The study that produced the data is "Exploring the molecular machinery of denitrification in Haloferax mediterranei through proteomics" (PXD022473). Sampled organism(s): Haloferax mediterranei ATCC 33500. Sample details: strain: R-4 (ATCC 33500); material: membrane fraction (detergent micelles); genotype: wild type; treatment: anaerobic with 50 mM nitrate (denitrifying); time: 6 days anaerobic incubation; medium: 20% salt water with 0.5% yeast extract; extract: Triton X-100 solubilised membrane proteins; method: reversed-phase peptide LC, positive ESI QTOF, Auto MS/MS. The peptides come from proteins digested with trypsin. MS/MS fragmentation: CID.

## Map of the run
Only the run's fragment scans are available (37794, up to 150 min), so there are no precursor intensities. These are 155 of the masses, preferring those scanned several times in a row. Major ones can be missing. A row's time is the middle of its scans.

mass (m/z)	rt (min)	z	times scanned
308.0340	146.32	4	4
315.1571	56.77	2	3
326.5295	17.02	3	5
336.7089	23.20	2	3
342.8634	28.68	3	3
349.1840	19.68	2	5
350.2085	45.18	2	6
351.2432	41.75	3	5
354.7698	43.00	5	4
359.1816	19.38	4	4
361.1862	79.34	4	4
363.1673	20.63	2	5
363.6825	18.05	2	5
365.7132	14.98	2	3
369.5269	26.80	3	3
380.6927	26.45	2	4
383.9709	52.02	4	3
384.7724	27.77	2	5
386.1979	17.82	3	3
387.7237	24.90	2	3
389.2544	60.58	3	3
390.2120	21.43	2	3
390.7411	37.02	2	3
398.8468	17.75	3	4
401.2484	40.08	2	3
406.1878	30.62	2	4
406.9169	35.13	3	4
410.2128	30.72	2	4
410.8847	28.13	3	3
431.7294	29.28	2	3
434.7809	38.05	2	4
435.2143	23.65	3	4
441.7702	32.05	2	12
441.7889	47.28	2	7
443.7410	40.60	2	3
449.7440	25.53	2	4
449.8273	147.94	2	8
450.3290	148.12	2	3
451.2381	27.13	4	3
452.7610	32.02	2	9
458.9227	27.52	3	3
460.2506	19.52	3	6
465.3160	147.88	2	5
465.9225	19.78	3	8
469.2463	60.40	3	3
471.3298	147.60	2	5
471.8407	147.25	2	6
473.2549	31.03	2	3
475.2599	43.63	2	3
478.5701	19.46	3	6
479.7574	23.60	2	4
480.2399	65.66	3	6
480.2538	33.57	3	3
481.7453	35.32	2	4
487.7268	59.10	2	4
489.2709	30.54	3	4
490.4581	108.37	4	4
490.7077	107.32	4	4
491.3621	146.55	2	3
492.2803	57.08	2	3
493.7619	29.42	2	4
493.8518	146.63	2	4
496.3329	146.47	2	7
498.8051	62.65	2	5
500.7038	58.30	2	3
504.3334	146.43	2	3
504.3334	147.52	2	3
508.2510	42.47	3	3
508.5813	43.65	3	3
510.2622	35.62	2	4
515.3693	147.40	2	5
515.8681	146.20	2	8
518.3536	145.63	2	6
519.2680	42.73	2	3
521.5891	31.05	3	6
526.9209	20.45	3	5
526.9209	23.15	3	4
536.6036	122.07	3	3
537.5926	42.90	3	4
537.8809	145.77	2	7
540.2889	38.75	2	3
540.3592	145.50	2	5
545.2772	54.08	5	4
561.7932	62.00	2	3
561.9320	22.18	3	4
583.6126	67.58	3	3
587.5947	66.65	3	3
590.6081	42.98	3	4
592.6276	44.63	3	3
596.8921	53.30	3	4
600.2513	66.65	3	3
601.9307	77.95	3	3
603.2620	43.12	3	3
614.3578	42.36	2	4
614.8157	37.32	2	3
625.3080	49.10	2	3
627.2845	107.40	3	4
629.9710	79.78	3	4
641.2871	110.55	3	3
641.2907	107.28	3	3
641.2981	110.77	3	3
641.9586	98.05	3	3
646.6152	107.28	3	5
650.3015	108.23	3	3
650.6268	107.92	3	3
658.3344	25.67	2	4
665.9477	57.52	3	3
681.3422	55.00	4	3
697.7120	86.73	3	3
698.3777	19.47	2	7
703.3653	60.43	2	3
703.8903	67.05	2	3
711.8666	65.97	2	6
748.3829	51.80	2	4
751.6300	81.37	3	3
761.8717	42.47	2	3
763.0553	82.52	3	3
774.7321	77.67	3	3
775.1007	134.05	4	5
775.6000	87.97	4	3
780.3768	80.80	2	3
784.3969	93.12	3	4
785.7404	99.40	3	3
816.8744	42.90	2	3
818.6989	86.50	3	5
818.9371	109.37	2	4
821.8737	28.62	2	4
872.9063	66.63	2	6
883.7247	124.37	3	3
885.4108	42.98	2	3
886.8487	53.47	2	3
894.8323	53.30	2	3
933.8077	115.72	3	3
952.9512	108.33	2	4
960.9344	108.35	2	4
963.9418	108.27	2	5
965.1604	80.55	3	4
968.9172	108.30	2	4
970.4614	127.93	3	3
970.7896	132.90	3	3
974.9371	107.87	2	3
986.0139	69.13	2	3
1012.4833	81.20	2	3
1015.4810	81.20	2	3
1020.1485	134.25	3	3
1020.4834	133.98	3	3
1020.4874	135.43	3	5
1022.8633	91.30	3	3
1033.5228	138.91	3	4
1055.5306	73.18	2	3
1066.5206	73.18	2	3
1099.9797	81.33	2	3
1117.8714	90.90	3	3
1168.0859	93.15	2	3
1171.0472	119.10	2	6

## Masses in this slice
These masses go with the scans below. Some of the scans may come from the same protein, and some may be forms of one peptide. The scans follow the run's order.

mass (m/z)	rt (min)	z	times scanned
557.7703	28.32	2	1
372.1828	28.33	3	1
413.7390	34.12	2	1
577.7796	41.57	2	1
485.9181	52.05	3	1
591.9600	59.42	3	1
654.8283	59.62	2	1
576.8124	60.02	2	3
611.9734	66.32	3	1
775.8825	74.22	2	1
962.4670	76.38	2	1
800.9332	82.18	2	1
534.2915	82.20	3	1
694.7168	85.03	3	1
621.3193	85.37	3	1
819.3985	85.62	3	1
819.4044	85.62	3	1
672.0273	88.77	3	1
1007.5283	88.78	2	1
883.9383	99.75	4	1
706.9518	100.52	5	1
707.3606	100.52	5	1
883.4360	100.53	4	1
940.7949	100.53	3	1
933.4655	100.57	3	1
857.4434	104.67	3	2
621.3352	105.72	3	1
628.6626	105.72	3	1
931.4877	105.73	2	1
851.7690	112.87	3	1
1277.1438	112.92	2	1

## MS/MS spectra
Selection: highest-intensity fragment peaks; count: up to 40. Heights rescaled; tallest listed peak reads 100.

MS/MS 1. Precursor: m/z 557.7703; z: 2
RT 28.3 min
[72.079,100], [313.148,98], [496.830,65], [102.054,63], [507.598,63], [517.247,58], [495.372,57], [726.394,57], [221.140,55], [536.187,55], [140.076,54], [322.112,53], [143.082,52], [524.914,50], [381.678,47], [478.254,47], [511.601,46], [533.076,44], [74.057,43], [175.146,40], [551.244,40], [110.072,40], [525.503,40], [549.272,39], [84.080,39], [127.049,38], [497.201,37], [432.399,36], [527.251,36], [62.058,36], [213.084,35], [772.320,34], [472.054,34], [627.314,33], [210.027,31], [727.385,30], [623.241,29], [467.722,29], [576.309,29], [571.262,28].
Marked peaks:
y5: 627.314
y6: 726.394
b2: 143.082
immonium V: 72.079
immonium H: 110.072
Candidates, best first:
#1 AADMVSDHIR: 0.90

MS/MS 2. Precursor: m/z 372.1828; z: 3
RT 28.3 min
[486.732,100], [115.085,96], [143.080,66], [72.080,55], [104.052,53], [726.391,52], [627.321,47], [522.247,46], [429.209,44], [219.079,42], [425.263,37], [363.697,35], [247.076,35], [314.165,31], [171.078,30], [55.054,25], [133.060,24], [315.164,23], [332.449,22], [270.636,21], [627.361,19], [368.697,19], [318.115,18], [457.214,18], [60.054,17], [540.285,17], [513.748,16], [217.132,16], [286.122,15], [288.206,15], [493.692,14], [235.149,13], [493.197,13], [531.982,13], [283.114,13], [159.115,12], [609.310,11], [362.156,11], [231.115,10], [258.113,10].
The same neutral mass as scan 1, at another charge and at about the same time. Recurring here: that scan's b2, y5 and y6.
Marked peaks:
y2: 288.206
y3: 425.263
y4: 540.285
y5: 627.321
y5^2: 314.165
y6: 726.391
y6^2: 363.697
y8^2: 486.732
y9^2: 522.247
b2: 143.080
b3: 258.113
y5-18: 609.310
a2: 115.085
internal DM-28: 219.079
internal MV: 231.115
internal DM: 247.076
immonium V: 72.080
immonium M: 104.052
Candidates, best first:
#1 AADMVSDHIR: 0.99

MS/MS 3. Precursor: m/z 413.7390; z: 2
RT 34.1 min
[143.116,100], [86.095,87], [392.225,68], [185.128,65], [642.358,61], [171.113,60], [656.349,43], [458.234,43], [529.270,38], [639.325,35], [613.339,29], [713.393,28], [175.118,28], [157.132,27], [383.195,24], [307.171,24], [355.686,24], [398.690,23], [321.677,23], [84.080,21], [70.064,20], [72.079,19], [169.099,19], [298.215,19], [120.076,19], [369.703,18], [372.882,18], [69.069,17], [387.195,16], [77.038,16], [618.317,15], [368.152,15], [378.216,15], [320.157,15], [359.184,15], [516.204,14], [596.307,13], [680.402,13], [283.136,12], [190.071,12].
Marked peaks:
y1: 175.118
y3: 387.195
y4: 458.234
y5: 529.270
y6: 642.358
y6^2: 321.677
y7: 713.393
b2: 185.128
b3: 298.215
a2: 157.132
immonium P: 70.064
immonium L/I: 86.095
Candidates, best first:
#1 IAIAAPDR: 0.90

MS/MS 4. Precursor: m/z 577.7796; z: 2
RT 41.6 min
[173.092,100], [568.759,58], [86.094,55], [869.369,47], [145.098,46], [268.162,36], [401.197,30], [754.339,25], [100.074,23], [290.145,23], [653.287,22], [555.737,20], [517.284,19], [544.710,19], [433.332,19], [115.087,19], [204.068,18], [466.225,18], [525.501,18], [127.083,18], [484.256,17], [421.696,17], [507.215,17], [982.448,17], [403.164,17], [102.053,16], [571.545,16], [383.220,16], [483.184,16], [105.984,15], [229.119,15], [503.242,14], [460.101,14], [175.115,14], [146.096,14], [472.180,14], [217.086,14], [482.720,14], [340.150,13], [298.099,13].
Marked peaks:
y2: 290.145
y5: 653.287
y6: 754.339
y7: 869.369
y8: 982.448
b2: 173.092
b4: 401.197
y8-18^2: 482.720
b3-18: 268.162
a2: 145.098
precursor-18^2: 568.759
internal LD: 229.119
immonium L/I: 86.094
Candidates, best first:
#1 ATLDTFTDDR: 0.90

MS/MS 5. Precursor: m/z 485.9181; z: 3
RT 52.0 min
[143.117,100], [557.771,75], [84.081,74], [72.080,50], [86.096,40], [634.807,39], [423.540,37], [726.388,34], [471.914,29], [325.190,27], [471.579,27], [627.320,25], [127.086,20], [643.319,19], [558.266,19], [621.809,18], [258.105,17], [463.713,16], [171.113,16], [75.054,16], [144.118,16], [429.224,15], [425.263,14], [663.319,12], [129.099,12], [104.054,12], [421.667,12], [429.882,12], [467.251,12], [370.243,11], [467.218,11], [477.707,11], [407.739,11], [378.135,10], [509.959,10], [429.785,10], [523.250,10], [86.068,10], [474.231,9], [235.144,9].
Compared with scan 2, the neutral mass is about 341.21 Da heavier. The peaks in common include scan 2's y3, y5 and y6.
Marked peaks:
y3: 425.263
y5: 627.320
y6: 726.388
y7^2: 429.224
y10^2: 557.771
y11^2: 643.319
b2: 171.113
y11-17^2: 634.807
b3-17: 325.190
a2: 143.117
immonium V: 72.080
immonium L/I: 86.096
immonium M: 104.054
Candidates, best first:
#1 GIK(+43.01)AADMVSDHIR: 0.90

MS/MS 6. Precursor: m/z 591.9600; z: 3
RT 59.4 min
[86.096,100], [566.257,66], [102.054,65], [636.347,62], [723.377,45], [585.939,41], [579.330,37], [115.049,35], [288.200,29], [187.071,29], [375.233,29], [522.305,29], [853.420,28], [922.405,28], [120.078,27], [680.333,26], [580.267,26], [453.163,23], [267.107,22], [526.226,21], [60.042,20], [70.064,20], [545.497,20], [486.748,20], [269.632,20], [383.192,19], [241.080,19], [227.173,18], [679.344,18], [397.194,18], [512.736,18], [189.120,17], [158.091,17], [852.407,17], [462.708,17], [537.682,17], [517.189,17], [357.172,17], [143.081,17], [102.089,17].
Marked peaks:
y2: 288.200
y3: 375.233
y4: 522.305
y5: 579.330
y6: 636.347
y7: 723.377
y8: 852.407
b2: 267.107
b5: 566.257
b6: 679.344
b8^2: 397.194
y1-17: 158.091
a1: 102.054
precursor-18^3: 585.939
internal GG: 115.049
internal DA: 187.071
internal LI: 227.173
immonium L/I: 86.096
immonium F: 120.078
Candidates, best first:
#1 EHDALIGGEESGGFSIR: 0.90

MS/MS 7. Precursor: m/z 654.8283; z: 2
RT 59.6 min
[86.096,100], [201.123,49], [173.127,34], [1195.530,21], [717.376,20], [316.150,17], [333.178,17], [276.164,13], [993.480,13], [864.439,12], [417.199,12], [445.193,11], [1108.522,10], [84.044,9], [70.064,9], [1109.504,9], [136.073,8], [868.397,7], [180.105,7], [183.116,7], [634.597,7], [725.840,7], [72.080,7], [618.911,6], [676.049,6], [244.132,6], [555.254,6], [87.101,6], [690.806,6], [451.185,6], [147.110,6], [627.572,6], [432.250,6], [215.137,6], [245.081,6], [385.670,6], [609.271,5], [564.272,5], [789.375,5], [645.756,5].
Marked peaks:
y3: 333.178
y4: 432.250
y7: 717.376
y8: 864.439
y9: 993.480
y10: 1108.522
y11: 1195.530
b2: 201.123
b3: 316.150
b4: 445.193
y2-18: 244.132
b2-18: 183.116
a2: 173.127
a4: 417.199
immonium V: 72.080
immonium E-18: 84.044
immonium L/I: 86.096
immonium L/I iso1: 87.101
Candidates, best first:
#1 ISDEFGDIVADK: 0.90

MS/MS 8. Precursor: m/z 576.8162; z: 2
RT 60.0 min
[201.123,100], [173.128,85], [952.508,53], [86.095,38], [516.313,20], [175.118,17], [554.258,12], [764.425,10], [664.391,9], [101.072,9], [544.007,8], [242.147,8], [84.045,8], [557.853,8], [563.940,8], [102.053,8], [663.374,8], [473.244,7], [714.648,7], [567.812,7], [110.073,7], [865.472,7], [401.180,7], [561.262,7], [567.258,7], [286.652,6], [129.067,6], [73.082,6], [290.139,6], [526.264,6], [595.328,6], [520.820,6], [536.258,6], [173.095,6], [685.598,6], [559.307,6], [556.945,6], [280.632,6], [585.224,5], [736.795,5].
Marked peaks:
y1: 175.118
y4: 516.313
y5: 663.374
y6: 764.425
y7: 865.472
y8: 952.508
b2: 201.123
a2: 173.128
precursor-18^2: 567.812
immonium L/I: 86.095
Candidates, best first:
#1 TVSTTFLIDR: 0.99

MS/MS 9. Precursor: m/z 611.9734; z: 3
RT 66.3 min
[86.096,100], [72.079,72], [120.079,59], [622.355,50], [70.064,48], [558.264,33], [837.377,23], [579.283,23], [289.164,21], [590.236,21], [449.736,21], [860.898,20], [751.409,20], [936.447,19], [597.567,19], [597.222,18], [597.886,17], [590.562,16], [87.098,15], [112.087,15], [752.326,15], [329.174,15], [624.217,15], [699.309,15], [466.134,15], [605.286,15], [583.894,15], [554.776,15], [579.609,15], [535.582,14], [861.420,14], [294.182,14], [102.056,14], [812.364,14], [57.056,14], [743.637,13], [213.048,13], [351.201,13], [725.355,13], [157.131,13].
Marked peaks:
y2: 294.182
y3: 351.201
y6: 622.355
y7: 751.409
y8^2: 449.736
y13^2: 725.355
y16^2: 860.898
b6: 579.283
b8: 837.377
b9: 936.447
a2: 157.131
immonium V: 72.079
immonium L/I: 86.096
immonium E: 102.056
immonium F: 120.079
immonium L/I iso1: 87.098
Candidates, best first:
#1 IAEAHGEEVFETAVGFK: 0.99

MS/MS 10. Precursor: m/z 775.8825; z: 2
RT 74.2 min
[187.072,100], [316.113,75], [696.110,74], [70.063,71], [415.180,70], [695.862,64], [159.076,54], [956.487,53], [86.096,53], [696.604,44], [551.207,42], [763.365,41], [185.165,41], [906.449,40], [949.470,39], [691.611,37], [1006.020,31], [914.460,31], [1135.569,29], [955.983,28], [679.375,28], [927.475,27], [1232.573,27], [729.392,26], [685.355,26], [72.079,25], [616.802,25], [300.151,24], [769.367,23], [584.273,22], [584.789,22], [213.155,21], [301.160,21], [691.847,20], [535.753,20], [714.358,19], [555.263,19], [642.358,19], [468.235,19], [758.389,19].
Marked peaks:
y4: 551.207
y6: 763.365
y8: 949.470
y10: 1135.569
b2: 187.072
b3: 300.151
b4: 415.180
y11-18: 1232.573
y11-18^2: 616.802
b8-18: 769.367
a2: 159.076
immonium V: 72.079
immonium L/I: 86.096
Candidates, best first:
#1 DALDSVSVLVDEC(+57.02)K selected as M+1: 0.80
#2 anything else: 0.20

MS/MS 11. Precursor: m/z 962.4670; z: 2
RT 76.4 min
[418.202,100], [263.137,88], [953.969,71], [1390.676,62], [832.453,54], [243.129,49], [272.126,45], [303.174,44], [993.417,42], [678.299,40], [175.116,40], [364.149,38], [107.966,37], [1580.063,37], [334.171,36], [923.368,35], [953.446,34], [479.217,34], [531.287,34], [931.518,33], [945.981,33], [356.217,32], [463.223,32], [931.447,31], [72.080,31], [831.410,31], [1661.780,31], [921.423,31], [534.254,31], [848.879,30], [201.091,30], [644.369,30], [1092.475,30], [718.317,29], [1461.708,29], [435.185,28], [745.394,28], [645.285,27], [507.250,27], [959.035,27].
Marked peaks:
y1: 175.116
y3: 303.174
y4: 418.202
y5: 531.287
y6: 644.369
y8: 832.453
y9: 931.518
y14: 1390.676
y15: 1461.708
y17: 1661.780
y17^2: 831.410
b2: 263.137
b3: 334.171
b4: 463.223
b5: 534.254
b7: 678.299
b10: 993.417
b11: 1092.475
precursor-18^2: 953.446
precursor-17^2: 953.969
internal YAE: 364.149
internal YAEA: 435.185
immonium V: 72.080
Candidates, best first:
#1 VYAEAGSEDAVSTLLDAGR: 0.99

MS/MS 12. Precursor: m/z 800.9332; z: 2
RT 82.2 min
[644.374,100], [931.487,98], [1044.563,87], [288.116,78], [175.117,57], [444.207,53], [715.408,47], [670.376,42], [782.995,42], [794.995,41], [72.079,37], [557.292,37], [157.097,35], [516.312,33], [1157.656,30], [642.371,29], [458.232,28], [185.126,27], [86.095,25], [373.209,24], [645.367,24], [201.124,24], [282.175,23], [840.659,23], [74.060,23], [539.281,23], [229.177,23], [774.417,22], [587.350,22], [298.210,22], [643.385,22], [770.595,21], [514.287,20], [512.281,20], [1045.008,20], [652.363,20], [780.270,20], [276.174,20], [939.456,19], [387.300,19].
Marked peaks:
y1: 175.117
y4: 516.312
y5: 587.350
y6: 644.374
y7: 715.408
y9: 931.487
y10: 1044.563
y11: 1157.656
b2: 157.097
b5: 444.207
b6: 557.292
b7: 670.376
b6-18: 539.281
b7-18: 652.363
internal VT: 201.124
internal TDA: 288.116
internal ALL: 298.210
immonium V: 72.079
immonium T: 74.060
immonium L/I: 86.095
Candidates, best first:
#1 GVTDALLESAGAEVIR: 0.99

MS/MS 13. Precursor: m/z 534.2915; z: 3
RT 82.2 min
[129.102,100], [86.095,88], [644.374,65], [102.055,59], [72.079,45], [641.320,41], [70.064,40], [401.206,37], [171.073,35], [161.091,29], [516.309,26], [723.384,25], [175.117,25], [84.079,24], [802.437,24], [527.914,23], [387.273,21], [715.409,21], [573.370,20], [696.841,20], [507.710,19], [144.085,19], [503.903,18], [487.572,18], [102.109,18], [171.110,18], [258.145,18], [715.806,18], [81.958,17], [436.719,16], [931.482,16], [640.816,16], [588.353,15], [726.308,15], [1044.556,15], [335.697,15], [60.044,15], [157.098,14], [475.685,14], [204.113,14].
Same neutral mass as scan 12, at another charge and at about the same time. Shared peaks include that scan's b2, y1, y4, y6, y7, y9 and y10.
Marked peaks:
y1: 175.117
y3: 387.273
y4: 516.309
y6: 644.374
y7: 715.409
y8: 802.437
y9: 931.482
y10: 1044.556
b2: 157.098
b3: 258.145
a2: 129.102
immonium S: 60.044
immonium V: 72.079
immonium L/I: 86.095
immonium E: 102.055
Candidates, best first:
#1 GVTDALLESAGAEVIR: 0.99

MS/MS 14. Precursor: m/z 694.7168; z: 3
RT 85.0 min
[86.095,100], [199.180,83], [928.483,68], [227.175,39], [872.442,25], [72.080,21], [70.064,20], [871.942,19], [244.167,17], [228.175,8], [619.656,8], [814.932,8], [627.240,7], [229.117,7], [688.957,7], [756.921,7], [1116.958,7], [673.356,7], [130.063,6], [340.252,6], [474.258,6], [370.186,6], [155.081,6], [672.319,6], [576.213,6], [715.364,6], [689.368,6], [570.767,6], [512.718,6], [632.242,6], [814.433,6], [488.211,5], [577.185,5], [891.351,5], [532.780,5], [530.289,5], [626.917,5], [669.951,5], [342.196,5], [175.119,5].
Marked peaks:
y2: 244.167
y4: 474.258
y7: 715.364
y14^2: 756.921
y15^2: 814.433
y16^2: 871.942
y17^2: 928.483
b2: 227.175
y4-17^2: 229.117
a2: 199.180
immonium P: 70.064
immonium V: 72.080
immonium L/I: 86.095
y15^2 iso1: 814.932
y16^2 iso1: 872.442
Candidates, best first:
#1 LLLDDGSWVLVRPSGTEPK: 0.90

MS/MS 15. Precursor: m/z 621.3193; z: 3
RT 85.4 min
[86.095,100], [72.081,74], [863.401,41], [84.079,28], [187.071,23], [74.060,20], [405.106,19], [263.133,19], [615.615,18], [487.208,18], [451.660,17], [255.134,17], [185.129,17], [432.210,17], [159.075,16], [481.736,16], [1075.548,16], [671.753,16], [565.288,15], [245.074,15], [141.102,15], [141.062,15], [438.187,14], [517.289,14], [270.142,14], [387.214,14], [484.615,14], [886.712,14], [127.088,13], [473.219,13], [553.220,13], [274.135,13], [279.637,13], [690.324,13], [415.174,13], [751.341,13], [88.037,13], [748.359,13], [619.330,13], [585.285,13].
Marked peaks:
y4: 619.330
y6: 863.401
y6^2: 432.210
y7^2: 481.736
y8: 1075.548
b2: 187.071
b4: 415.174
y7-17^2: 473.219
a2: 159.075
internal AL: 185.129
internal DE: 245.074
internal DEC(+57.02): 405.106
immonium V: 72.081
immonium L/I: 86.095
Candidates, best first:
#1 DALDSVSVLVDEC(+57.02)K(+43.01)IR: 0.35
#2 anything else: 0.65

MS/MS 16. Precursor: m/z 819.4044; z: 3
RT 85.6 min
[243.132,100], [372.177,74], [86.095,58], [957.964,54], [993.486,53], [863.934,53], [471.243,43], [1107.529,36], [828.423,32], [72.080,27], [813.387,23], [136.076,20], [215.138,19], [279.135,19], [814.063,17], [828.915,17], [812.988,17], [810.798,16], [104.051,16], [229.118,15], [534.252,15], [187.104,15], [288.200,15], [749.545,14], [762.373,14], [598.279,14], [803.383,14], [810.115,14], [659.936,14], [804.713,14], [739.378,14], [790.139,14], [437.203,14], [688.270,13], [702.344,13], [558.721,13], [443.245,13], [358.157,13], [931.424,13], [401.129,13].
Marked peaks:
y4: 534.252
y6: 762.373
y15^2: 828.423
y16^2: 863.934
y18^2: 957.964
y19^2: 993.486
y21^2: 1107.529
b2: 243.132
b3: 372.177
b4: 471.243
a2: 215.138
precursor-18^3: 813.387
internal EV: 229.118
immonium V: 72.080
immonium L/I: 86.095
immonium M: 104.051
Candidates, best first:
#1 LEEVAGMAGSGDLIHLTLDEETR: 0.90

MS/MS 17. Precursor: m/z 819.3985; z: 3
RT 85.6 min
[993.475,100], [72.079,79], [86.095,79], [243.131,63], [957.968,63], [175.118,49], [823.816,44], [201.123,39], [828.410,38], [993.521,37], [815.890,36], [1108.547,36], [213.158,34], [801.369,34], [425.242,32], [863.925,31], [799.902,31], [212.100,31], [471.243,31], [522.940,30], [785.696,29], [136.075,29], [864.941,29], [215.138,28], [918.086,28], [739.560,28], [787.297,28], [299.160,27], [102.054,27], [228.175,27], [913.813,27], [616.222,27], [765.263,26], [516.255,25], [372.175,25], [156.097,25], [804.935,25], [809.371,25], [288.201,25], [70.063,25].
The same precursor as scan 16 and at about the same time. The peaks in common include that scan's b2, b3, b4, y15^2, y16^2, y18^2 and y19^2.
Marked peaks:
y1: 175.118
y14^2: 799.902
y15^2: 828.410
y16^2: 863.925
y18^2: 957.968
y19^2: 993.475
b2: 243.131
b3: 372.175
b4: 471.243
b8: 801.369
a2: 215.138
immonium V: 72.079
immonium L/I: 86.095
immonium E: 102.054
Candidates, best first:
#1 LEEVAGMAGSGDLIHLTLDEETR: 0.90

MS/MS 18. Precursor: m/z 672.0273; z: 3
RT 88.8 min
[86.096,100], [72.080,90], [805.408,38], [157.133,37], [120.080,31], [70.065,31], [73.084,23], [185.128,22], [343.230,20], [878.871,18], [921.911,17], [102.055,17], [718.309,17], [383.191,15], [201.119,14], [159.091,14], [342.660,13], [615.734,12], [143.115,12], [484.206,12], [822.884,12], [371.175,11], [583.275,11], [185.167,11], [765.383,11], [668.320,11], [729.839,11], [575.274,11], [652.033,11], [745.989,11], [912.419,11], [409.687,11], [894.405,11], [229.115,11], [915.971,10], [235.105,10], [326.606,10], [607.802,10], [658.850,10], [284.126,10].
Marked peaks:
y3: 343.230
y7: 805.408
b2: 185.128
b7: 668.320
y14-17^2: 765.383
a2: 157.133
internal PAD: 284.126
internal PADAE: 484.206
internal PADAEV: 583.275
immonium P: 70.065
immonium V: 72.080
immonium L/I: 86.096
immonium E: 102.055
immonium F: 120.080
Candidates, best first:
#1 AIPADAEVTVELGEEFPVK: 0.60
#2 anything else: 0.40

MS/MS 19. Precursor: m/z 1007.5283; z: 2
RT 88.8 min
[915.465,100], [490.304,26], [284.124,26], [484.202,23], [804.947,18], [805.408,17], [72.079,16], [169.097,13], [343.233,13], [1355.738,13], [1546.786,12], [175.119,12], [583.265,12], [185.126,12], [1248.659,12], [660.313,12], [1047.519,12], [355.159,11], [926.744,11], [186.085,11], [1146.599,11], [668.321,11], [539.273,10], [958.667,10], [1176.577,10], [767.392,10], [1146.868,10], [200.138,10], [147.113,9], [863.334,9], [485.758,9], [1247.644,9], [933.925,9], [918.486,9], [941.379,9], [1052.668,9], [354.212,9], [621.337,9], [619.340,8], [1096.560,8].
Marked peaks:
y1: 147.113
y3: 343.233
y4: 490.304
y5: 619.340
y7: 805.408
y8: 918.486
y9: 1047.519
y10: 1146.599
y11: 1247.644
y14: 1546.786
y17^2: 915.465
b2: 185.126
b6: 539.273
b7: 668.321
b8: 767.392
b11: 1096.560
b13-18: 1248.659
internal PA: 169.097
internal PAD: 284.124
internal PADA: 355.159
internal PADAE: 484.202
internal PADAEV: 583.265
immonium V: 72.079
Candidates, best first:
#1 AIPADAEVTVELGEEFPVK: 0.99

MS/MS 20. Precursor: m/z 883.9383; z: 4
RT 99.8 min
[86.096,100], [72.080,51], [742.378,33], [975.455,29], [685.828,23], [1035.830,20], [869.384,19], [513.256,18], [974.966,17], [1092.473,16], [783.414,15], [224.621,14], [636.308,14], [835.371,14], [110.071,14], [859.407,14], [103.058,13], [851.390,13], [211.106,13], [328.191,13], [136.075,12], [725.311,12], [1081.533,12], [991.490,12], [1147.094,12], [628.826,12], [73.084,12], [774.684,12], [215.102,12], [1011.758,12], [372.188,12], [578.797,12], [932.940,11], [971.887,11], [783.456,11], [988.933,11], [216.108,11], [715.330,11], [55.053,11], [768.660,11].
Marked peaks:
y5: 513.256
y7: 715.330
y10: 1092.473
y19^2: 975.455
y21^2: 1081.533
y30^3: 1035.830
b2: 215.102
b3: 328.191
b13^2: 685.828
b14^2: 742.378
immonium V: 72.080
immonium L/I: 86.096
immonium H: 110.071
immonium Y: 136.075
Candidates, best first:
#1 VDIVSPHADHAIDLVGDN(+0.98)ISGLTVVYDAMHGSGR selected as M+1: 0.70
#2 VDIVSPHADHAIDLVGDNISGLTVVYDAMHGSGR selected as M+2: 0.15

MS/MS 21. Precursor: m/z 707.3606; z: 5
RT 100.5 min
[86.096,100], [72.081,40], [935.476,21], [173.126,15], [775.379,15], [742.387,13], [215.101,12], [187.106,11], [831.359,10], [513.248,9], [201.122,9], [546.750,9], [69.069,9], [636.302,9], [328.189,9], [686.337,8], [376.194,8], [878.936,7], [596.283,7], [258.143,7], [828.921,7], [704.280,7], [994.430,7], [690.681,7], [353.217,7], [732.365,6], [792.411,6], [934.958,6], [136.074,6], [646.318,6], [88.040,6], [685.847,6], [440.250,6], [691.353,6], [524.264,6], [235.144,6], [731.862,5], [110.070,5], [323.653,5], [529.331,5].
Marked peaks:
y4: 376.194
y5: 513.248
y10^2: 546.750
y11^2: 596.283
y14^2: 731.862
y15^2: 775.379
b2: 215.101
b3: 328.189
b13^2: 685.847
b14^2: 742.387
b18^2: 934.958
a2: 187.106
immonium V: 72.081
immonium L/I: 86.096
immonium D: 88.040
immonium H: 110.070
immonium Y: 136.074
y14^2 iso1: 732.365
Candidates, best first:
#1 VDIVSPHADHAIDLVGDNISGLTVVYDAMHGSGR selected as M+2: 0.85
#2 anything else: 0.15

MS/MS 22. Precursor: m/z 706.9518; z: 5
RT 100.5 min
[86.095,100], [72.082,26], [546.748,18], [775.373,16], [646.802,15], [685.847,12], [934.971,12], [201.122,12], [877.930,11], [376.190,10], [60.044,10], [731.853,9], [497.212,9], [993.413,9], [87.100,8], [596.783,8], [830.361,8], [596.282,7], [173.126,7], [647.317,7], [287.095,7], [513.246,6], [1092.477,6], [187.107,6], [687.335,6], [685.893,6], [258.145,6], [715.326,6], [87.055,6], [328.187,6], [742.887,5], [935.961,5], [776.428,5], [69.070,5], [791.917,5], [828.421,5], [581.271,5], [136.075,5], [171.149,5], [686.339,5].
Marked peaks:
y4: 376.190
y5: 513.246
y7: 715.326
y8: 830.361
y9: 993.413
y9^2: 497.212
y10: 1092.477
y10^2: 546.748
y11^2: 596.282
y12^2: 646.802
y14^2: 731.853
y15^2: 775.373
b3: 328.187
b13^2: 685.847
b15^2: 791.917
b17^2: 877.930
b18^2: 934.971
a2: 187.107
internal IS-28: 173.126
internal IS: 201.122
internal ISG: 258.145
internal GDN: 287.095
immonium S: 60.044
immonium V: 72.082
immonium L/I: 86.095
immonium N: 87.055
immonium Y: 136.075
immonium L/I iso1: 87.100
y11^2 iso1: 596.783
Candidates, best first:
#1 VDIVSPHADHAIDLVGDNISGLTVVYDAMHGSGR: 0.90

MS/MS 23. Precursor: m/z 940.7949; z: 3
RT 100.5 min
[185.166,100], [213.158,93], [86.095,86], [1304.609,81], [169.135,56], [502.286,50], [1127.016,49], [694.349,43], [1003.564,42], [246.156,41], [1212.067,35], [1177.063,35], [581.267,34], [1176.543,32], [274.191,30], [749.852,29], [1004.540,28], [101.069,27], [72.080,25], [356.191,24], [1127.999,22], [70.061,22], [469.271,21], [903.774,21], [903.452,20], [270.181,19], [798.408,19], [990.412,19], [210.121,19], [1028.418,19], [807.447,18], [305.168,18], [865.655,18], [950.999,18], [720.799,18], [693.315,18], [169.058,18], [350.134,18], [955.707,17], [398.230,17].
Marked peaks:
y2: 246.156
y5: 581.267
y6: 694.349
y7: 807.447
y9: 1003.564
y9^2: 502.286
y20^2: 1127.016
y21^2: 1176.543
y22^2: 1212.067
y24^2: 1304.609
b2: 213.158
b3: 270.181
b5: 469.271
a2: 185.166
internal EGY: 350.134
internal VGQA: 356.191
immonium V: 72.080
immonium L/I: 86.095
immonium Q: 101.069
Candidates, best first:
#1 IVGQAVADYLADEGYTEPVLIGYDAR + a sodium ion in place of a proton (+21.982 Da) (site open): 0.40
#2 anything else: 0.60

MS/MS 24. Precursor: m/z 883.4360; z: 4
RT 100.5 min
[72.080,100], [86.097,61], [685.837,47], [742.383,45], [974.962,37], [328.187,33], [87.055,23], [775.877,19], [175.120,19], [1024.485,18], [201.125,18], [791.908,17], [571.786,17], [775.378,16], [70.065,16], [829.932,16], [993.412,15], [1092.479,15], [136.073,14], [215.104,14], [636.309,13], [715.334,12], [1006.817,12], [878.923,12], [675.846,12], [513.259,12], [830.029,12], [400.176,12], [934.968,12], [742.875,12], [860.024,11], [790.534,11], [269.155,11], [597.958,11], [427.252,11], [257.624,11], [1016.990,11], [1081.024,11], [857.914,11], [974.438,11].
The same neutral mass as scan 22, in a different charge state and at about the same time. Shared peaks include scan 22's b13^2, b15^2, b18^2, y5, y7, y9, y10 and y15^2.
Marked peaks:
y1: 175.120
y5: 513.259
y7: 715.334
y9: 993.412
y10: 1092.479
y15^2: 775.378
y19^2: 974.962
y20^2: 1024.485
y21^2: 1081.024
b2: 215.104
b3: 328.187
b4: 427.252
b11^2: 571.786
b13^2: 685.837
b14^2: 742.383
b15^2: 791.908
b18^2: 934.968
b29^3: 1006.817
precursor-18^4: 878.923
internal IS: 201.125
immonium P: 70.065
immonium V: 72.080
immonium L/I: 86.097
immonium N: 87.055
immonium Y: 136.073
y15^2 iso1: 775.877
Candidates, best first:
#1 VDIVSPHADHAIDLVGDNISGLTVVYDAMHGSGR: 0.90

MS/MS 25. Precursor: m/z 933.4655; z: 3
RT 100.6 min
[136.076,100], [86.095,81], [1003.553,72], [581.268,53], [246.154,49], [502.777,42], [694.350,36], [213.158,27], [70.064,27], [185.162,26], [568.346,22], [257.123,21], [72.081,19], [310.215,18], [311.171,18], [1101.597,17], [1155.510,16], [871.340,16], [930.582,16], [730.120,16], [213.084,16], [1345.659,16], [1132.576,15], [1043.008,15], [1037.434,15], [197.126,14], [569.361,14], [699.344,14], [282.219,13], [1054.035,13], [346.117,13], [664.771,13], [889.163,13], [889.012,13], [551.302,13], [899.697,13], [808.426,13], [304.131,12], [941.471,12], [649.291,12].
Marked peaks:
y2: 246.154
y5: 581.268
y6: 694.350
y9: 1003.553
y17^2: 941.471
b2: 213.158
b6: 568.346
b11: 1101.597
b13: 1345.659
a2: 185.162
internal PV: 197.126
internal GQA: 257.123
immonium P: 70.064
immonium V: 72.081
immonium L/I: 86.095
immonium Y: 136.076
Candidates, best first:
#1 IVGQAVADYLADEGYTEPVLIGYDAR: 0.90

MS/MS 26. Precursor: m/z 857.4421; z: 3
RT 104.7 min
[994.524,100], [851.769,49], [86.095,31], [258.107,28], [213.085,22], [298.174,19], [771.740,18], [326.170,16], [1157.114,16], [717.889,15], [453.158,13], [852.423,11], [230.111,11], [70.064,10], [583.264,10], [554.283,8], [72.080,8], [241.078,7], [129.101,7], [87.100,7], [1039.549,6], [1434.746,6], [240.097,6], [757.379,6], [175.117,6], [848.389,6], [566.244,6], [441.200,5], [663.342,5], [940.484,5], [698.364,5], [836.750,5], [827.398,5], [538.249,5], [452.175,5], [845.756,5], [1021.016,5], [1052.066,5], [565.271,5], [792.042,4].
Marked peaks:
y1: 175.117
y6: 698.364
y7: 827.398
y8: 940.484
y9: 1039.549
y13: 1434.746
y13^2: 717.889
y18^2: 994.524
y21^2: 1157.114
y21^3: 771.740
b2: 258.107
b5: 583.264
b2-18: 240.097
b2-17: 241.078
b4-18: 452.175
b4-17: 453.158
b5-18: 565.271
b5-17: 566.244
a2: 230.111
precursor-17^3: 851.769
internal PD: 213.085
internal PDI: 326.170
internal PDIPD: 538.249
internal PDLDL: 554.283
immonium P: 70.064
immonium V: 72.080
immonium L/I: 86.095
Candidates, best first:
#1 QEPDIPDLDLPANIVLEGTHLDR: 0.90

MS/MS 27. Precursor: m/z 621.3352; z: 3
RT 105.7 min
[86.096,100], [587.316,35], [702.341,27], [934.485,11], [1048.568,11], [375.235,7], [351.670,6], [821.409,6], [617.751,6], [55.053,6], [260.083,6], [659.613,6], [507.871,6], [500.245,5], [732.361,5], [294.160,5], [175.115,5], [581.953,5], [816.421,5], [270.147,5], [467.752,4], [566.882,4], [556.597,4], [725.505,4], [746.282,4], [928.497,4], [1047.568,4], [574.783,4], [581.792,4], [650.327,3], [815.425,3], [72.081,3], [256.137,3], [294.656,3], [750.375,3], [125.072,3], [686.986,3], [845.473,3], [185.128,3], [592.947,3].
Marked peaks:
y3: 375.235
y5: 587.316
y5^2: 294.160
y6: 702.341
y6^2: 351.670
y7: 815.425
y8: 928.497
b7: 750.375
b9: 934.485
b10: 1047.568
b7-18: 732.361
internal LA: 185.128
immonium L/I: 86.096
Candidates, best first:
#1 IDGLSYTLALIDPDSIR: 0.90

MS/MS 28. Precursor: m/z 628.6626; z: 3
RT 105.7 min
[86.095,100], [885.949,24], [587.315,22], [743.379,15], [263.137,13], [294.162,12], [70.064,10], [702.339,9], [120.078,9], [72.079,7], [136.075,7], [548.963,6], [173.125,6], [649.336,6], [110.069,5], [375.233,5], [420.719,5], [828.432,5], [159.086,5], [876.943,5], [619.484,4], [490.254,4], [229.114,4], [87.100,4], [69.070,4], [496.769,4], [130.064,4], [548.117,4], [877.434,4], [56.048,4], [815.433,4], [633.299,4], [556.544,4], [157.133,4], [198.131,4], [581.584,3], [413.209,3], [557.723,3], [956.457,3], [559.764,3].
Marked peaks: -
Candidates, best first: no confident match

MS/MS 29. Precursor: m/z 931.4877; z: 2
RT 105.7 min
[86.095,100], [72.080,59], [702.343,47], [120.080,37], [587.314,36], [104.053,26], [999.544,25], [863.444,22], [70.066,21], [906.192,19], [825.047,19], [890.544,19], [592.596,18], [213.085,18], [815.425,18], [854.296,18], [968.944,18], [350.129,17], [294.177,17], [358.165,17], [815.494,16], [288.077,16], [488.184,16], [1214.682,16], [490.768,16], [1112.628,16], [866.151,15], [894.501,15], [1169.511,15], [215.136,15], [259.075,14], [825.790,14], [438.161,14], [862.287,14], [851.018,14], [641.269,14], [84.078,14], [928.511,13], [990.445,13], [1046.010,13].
The same neutral mass as scan 27, at another charge and at about the same time. Recurring here: scan 27's y5, y6, y7 and y8.
Marked peaks:
y5: 587.314
y6: 702.343
y7: 815.425
y8: 928.511
y9: 999.544
y10: 1112.628
b8: 863.444
immonium P: 70.066
immonium L/I: 86.095
Candidates, best first:
#1 IDGLSYTLALIDPDSIR: 0.90

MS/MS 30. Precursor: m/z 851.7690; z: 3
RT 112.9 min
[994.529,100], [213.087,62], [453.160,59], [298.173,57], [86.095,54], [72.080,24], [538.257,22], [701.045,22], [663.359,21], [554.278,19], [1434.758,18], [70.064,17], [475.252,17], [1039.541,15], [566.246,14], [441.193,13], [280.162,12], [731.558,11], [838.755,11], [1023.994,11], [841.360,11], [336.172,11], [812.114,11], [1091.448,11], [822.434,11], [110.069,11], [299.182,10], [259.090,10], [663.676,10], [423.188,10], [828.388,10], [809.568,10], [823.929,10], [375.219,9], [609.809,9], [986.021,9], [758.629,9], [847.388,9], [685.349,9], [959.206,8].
Compared with scan 26, this peptide measures about 17.02 Da lighter. The peaks in common include scan 26's y9, y13 and y18^2. Moved by the same mass: that scan's b5 to 566.246.
Marked peaks:
y9: 1039.541
y13: 1434.758
y18^2: 994.529
b4: 453.160
b5: 566.246
y18-17^2: 986.021
a2: 213.087
internal DIPD: 441.193
internal PDLDL: 554.278
immonium P: 70.064
immonium V: 72.080
immonium L/I: 86.095
immonium H: 110.069
Candidates, best first:
#1 (-17.03)-QEPDIPDLDLPANIVLEGTHLDR: 0.60
#2 anything else: 0.40

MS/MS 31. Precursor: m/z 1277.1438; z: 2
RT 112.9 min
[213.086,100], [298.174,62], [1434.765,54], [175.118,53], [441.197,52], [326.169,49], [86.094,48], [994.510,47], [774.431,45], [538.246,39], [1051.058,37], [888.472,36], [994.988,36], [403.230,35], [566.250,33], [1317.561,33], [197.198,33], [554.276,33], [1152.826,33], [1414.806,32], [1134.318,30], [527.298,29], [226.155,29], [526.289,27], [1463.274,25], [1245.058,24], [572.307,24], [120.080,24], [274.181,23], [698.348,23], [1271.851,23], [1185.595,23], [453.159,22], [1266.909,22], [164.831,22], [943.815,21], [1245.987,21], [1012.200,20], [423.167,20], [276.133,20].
Compared with scan 26, this peptide measures about 17.03 Da lighter. Recurring here: scan 26's y1, y6, y13 and y18^2.
Marked peaks:
y1: 175.118
y3: 403.230
y6: 698.348
y13: 1434.765
y14^2: 774.431
y16^2: 888.472
y18^2: 994.510
y19^2: 1051.058
b4: 453.159
b5: 566.250
a2: 213.086
a5: 538.246
internal PDI: 326.169
internal DIPD: 441.197
internal PDLDL: 554.276
immonium L/I: 86.094
Candidates, best first:
#1 (-17.03)-QEPDIPDLDLPANIVLEGTHLDR: 0.90

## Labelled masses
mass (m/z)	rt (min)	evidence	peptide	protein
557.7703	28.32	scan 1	AADMVSDHIR	dnaN
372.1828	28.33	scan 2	AADMVSDHIR	dnaN
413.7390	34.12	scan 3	IAIAAPDR	pmm
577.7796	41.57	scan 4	ATLDTFTDDR	pmm
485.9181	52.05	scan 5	GIK(+43.01)AADMVSDHIR	dnaN
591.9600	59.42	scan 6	EHDALIGGEESGGFSIR	pmm
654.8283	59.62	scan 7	ISDEFGDIVADK	pmm
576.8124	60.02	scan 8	TVSTTFLIDR	pmm
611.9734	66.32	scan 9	IAEAHGEEVFETAVGFK	pmm
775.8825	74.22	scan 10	DALDSVSVLVDEC(+57.02)K selected as M+1 (uncertain)	dnaN, if the peptide is right
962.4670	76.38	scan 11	VYAEAGSEDAVSTLLDAGR	pmm
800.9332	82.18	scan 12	GVTDALLESAGAEVIR	pmm
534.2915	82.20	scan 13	GVTDALLESAGAEVIR	pmm
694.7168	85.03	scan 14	LLLDDGSWVLVRPSGTEPK	pmm
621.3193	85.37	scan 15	DALDSVSVLVDEC(+57.02)K(+43.01)IR (only a guess)	dnaN, if the peptide is right
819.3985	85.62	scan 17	LEEVAGMAGSGDLIHLTLDEETR	dnaN
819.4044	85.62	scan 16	LEEVAGMAGSGDLIHLTLDEETR	dnaN
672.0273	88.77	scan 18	AIPADAEVTVELGEEFPVK (uncertain)	dnaN, if the peptide is right
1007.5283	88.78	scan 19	AIPADAEVTVELGEEFPVK	dnaN
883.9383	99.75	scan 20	VDIVSPHADHAIDLVGDN(+0.98)ISGLTVVYDAMHGSGR selected as M+1 (uncertain)	pmm
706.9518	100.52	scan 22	VDIVSPHADHAIDLVGDNISGLTVVYDAMHGSGR	pmm
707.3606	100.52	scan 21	VDIVSPHADHAIDLVGDNISGLTVVYDAMHGSGR selected as M+2	pmm
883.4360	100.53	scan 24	VDIVSPHADHAIDLVGDNISGLTVVYDAMHGSGR	pmm
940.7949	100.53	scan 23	IVGQAVADYLADEGYTEPVLIGYDAR and a sodium ion in place of a proton (+21.982 Da), position not fixed by the fragments (only a guess)	pmm, if the peptide is right
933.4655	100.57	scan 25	IVGQAVADYLADEGYTEPVLIGYDAR	pmm
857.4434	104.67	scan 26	QEPDIPDLDLPANIVLEGTHLDR	dnaN
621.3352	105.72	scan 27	IDGLSYTLALIDPDSIR	dnaN
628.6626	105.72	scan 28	unknown	-
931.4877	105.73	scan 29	IDGLSYTLALIDPDSIR	dnaN
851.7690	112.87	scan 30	(-17.03)-QEPDIPDLDLPANIVLEGTHLDR (uncertain)	dnaN, if the peptide is right
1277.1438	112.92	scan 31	(-17.03)-QEPDIPDLDLPANIVLEGTHLDR	dnaN

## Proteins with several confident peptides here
- Scans 1, 2, 5, 16, 17, 19, 26, 27, 29 and 31: 6 peptides of DNA polymerase sliding clamp (dnaN, I3R107). These scans cover residues 73-95, 101-153 and 206-224 of its 247 residues. Scans 10, 15, 18 and 30 may belong here too.
- Scans 3, 4, 6, 7, 8, 9, 11, 12, 13, 14, 20, 21, 22, 24 and 25: 11 peptides of Phosphoglucomutase (pmm, I3R131). These scans cover residues 13-22, 25-50, 149-198, 244-251, 278-304, 312-328, 359-370, 411-429 and 432-450 of its 457 residues. Scan 23 may belong here too.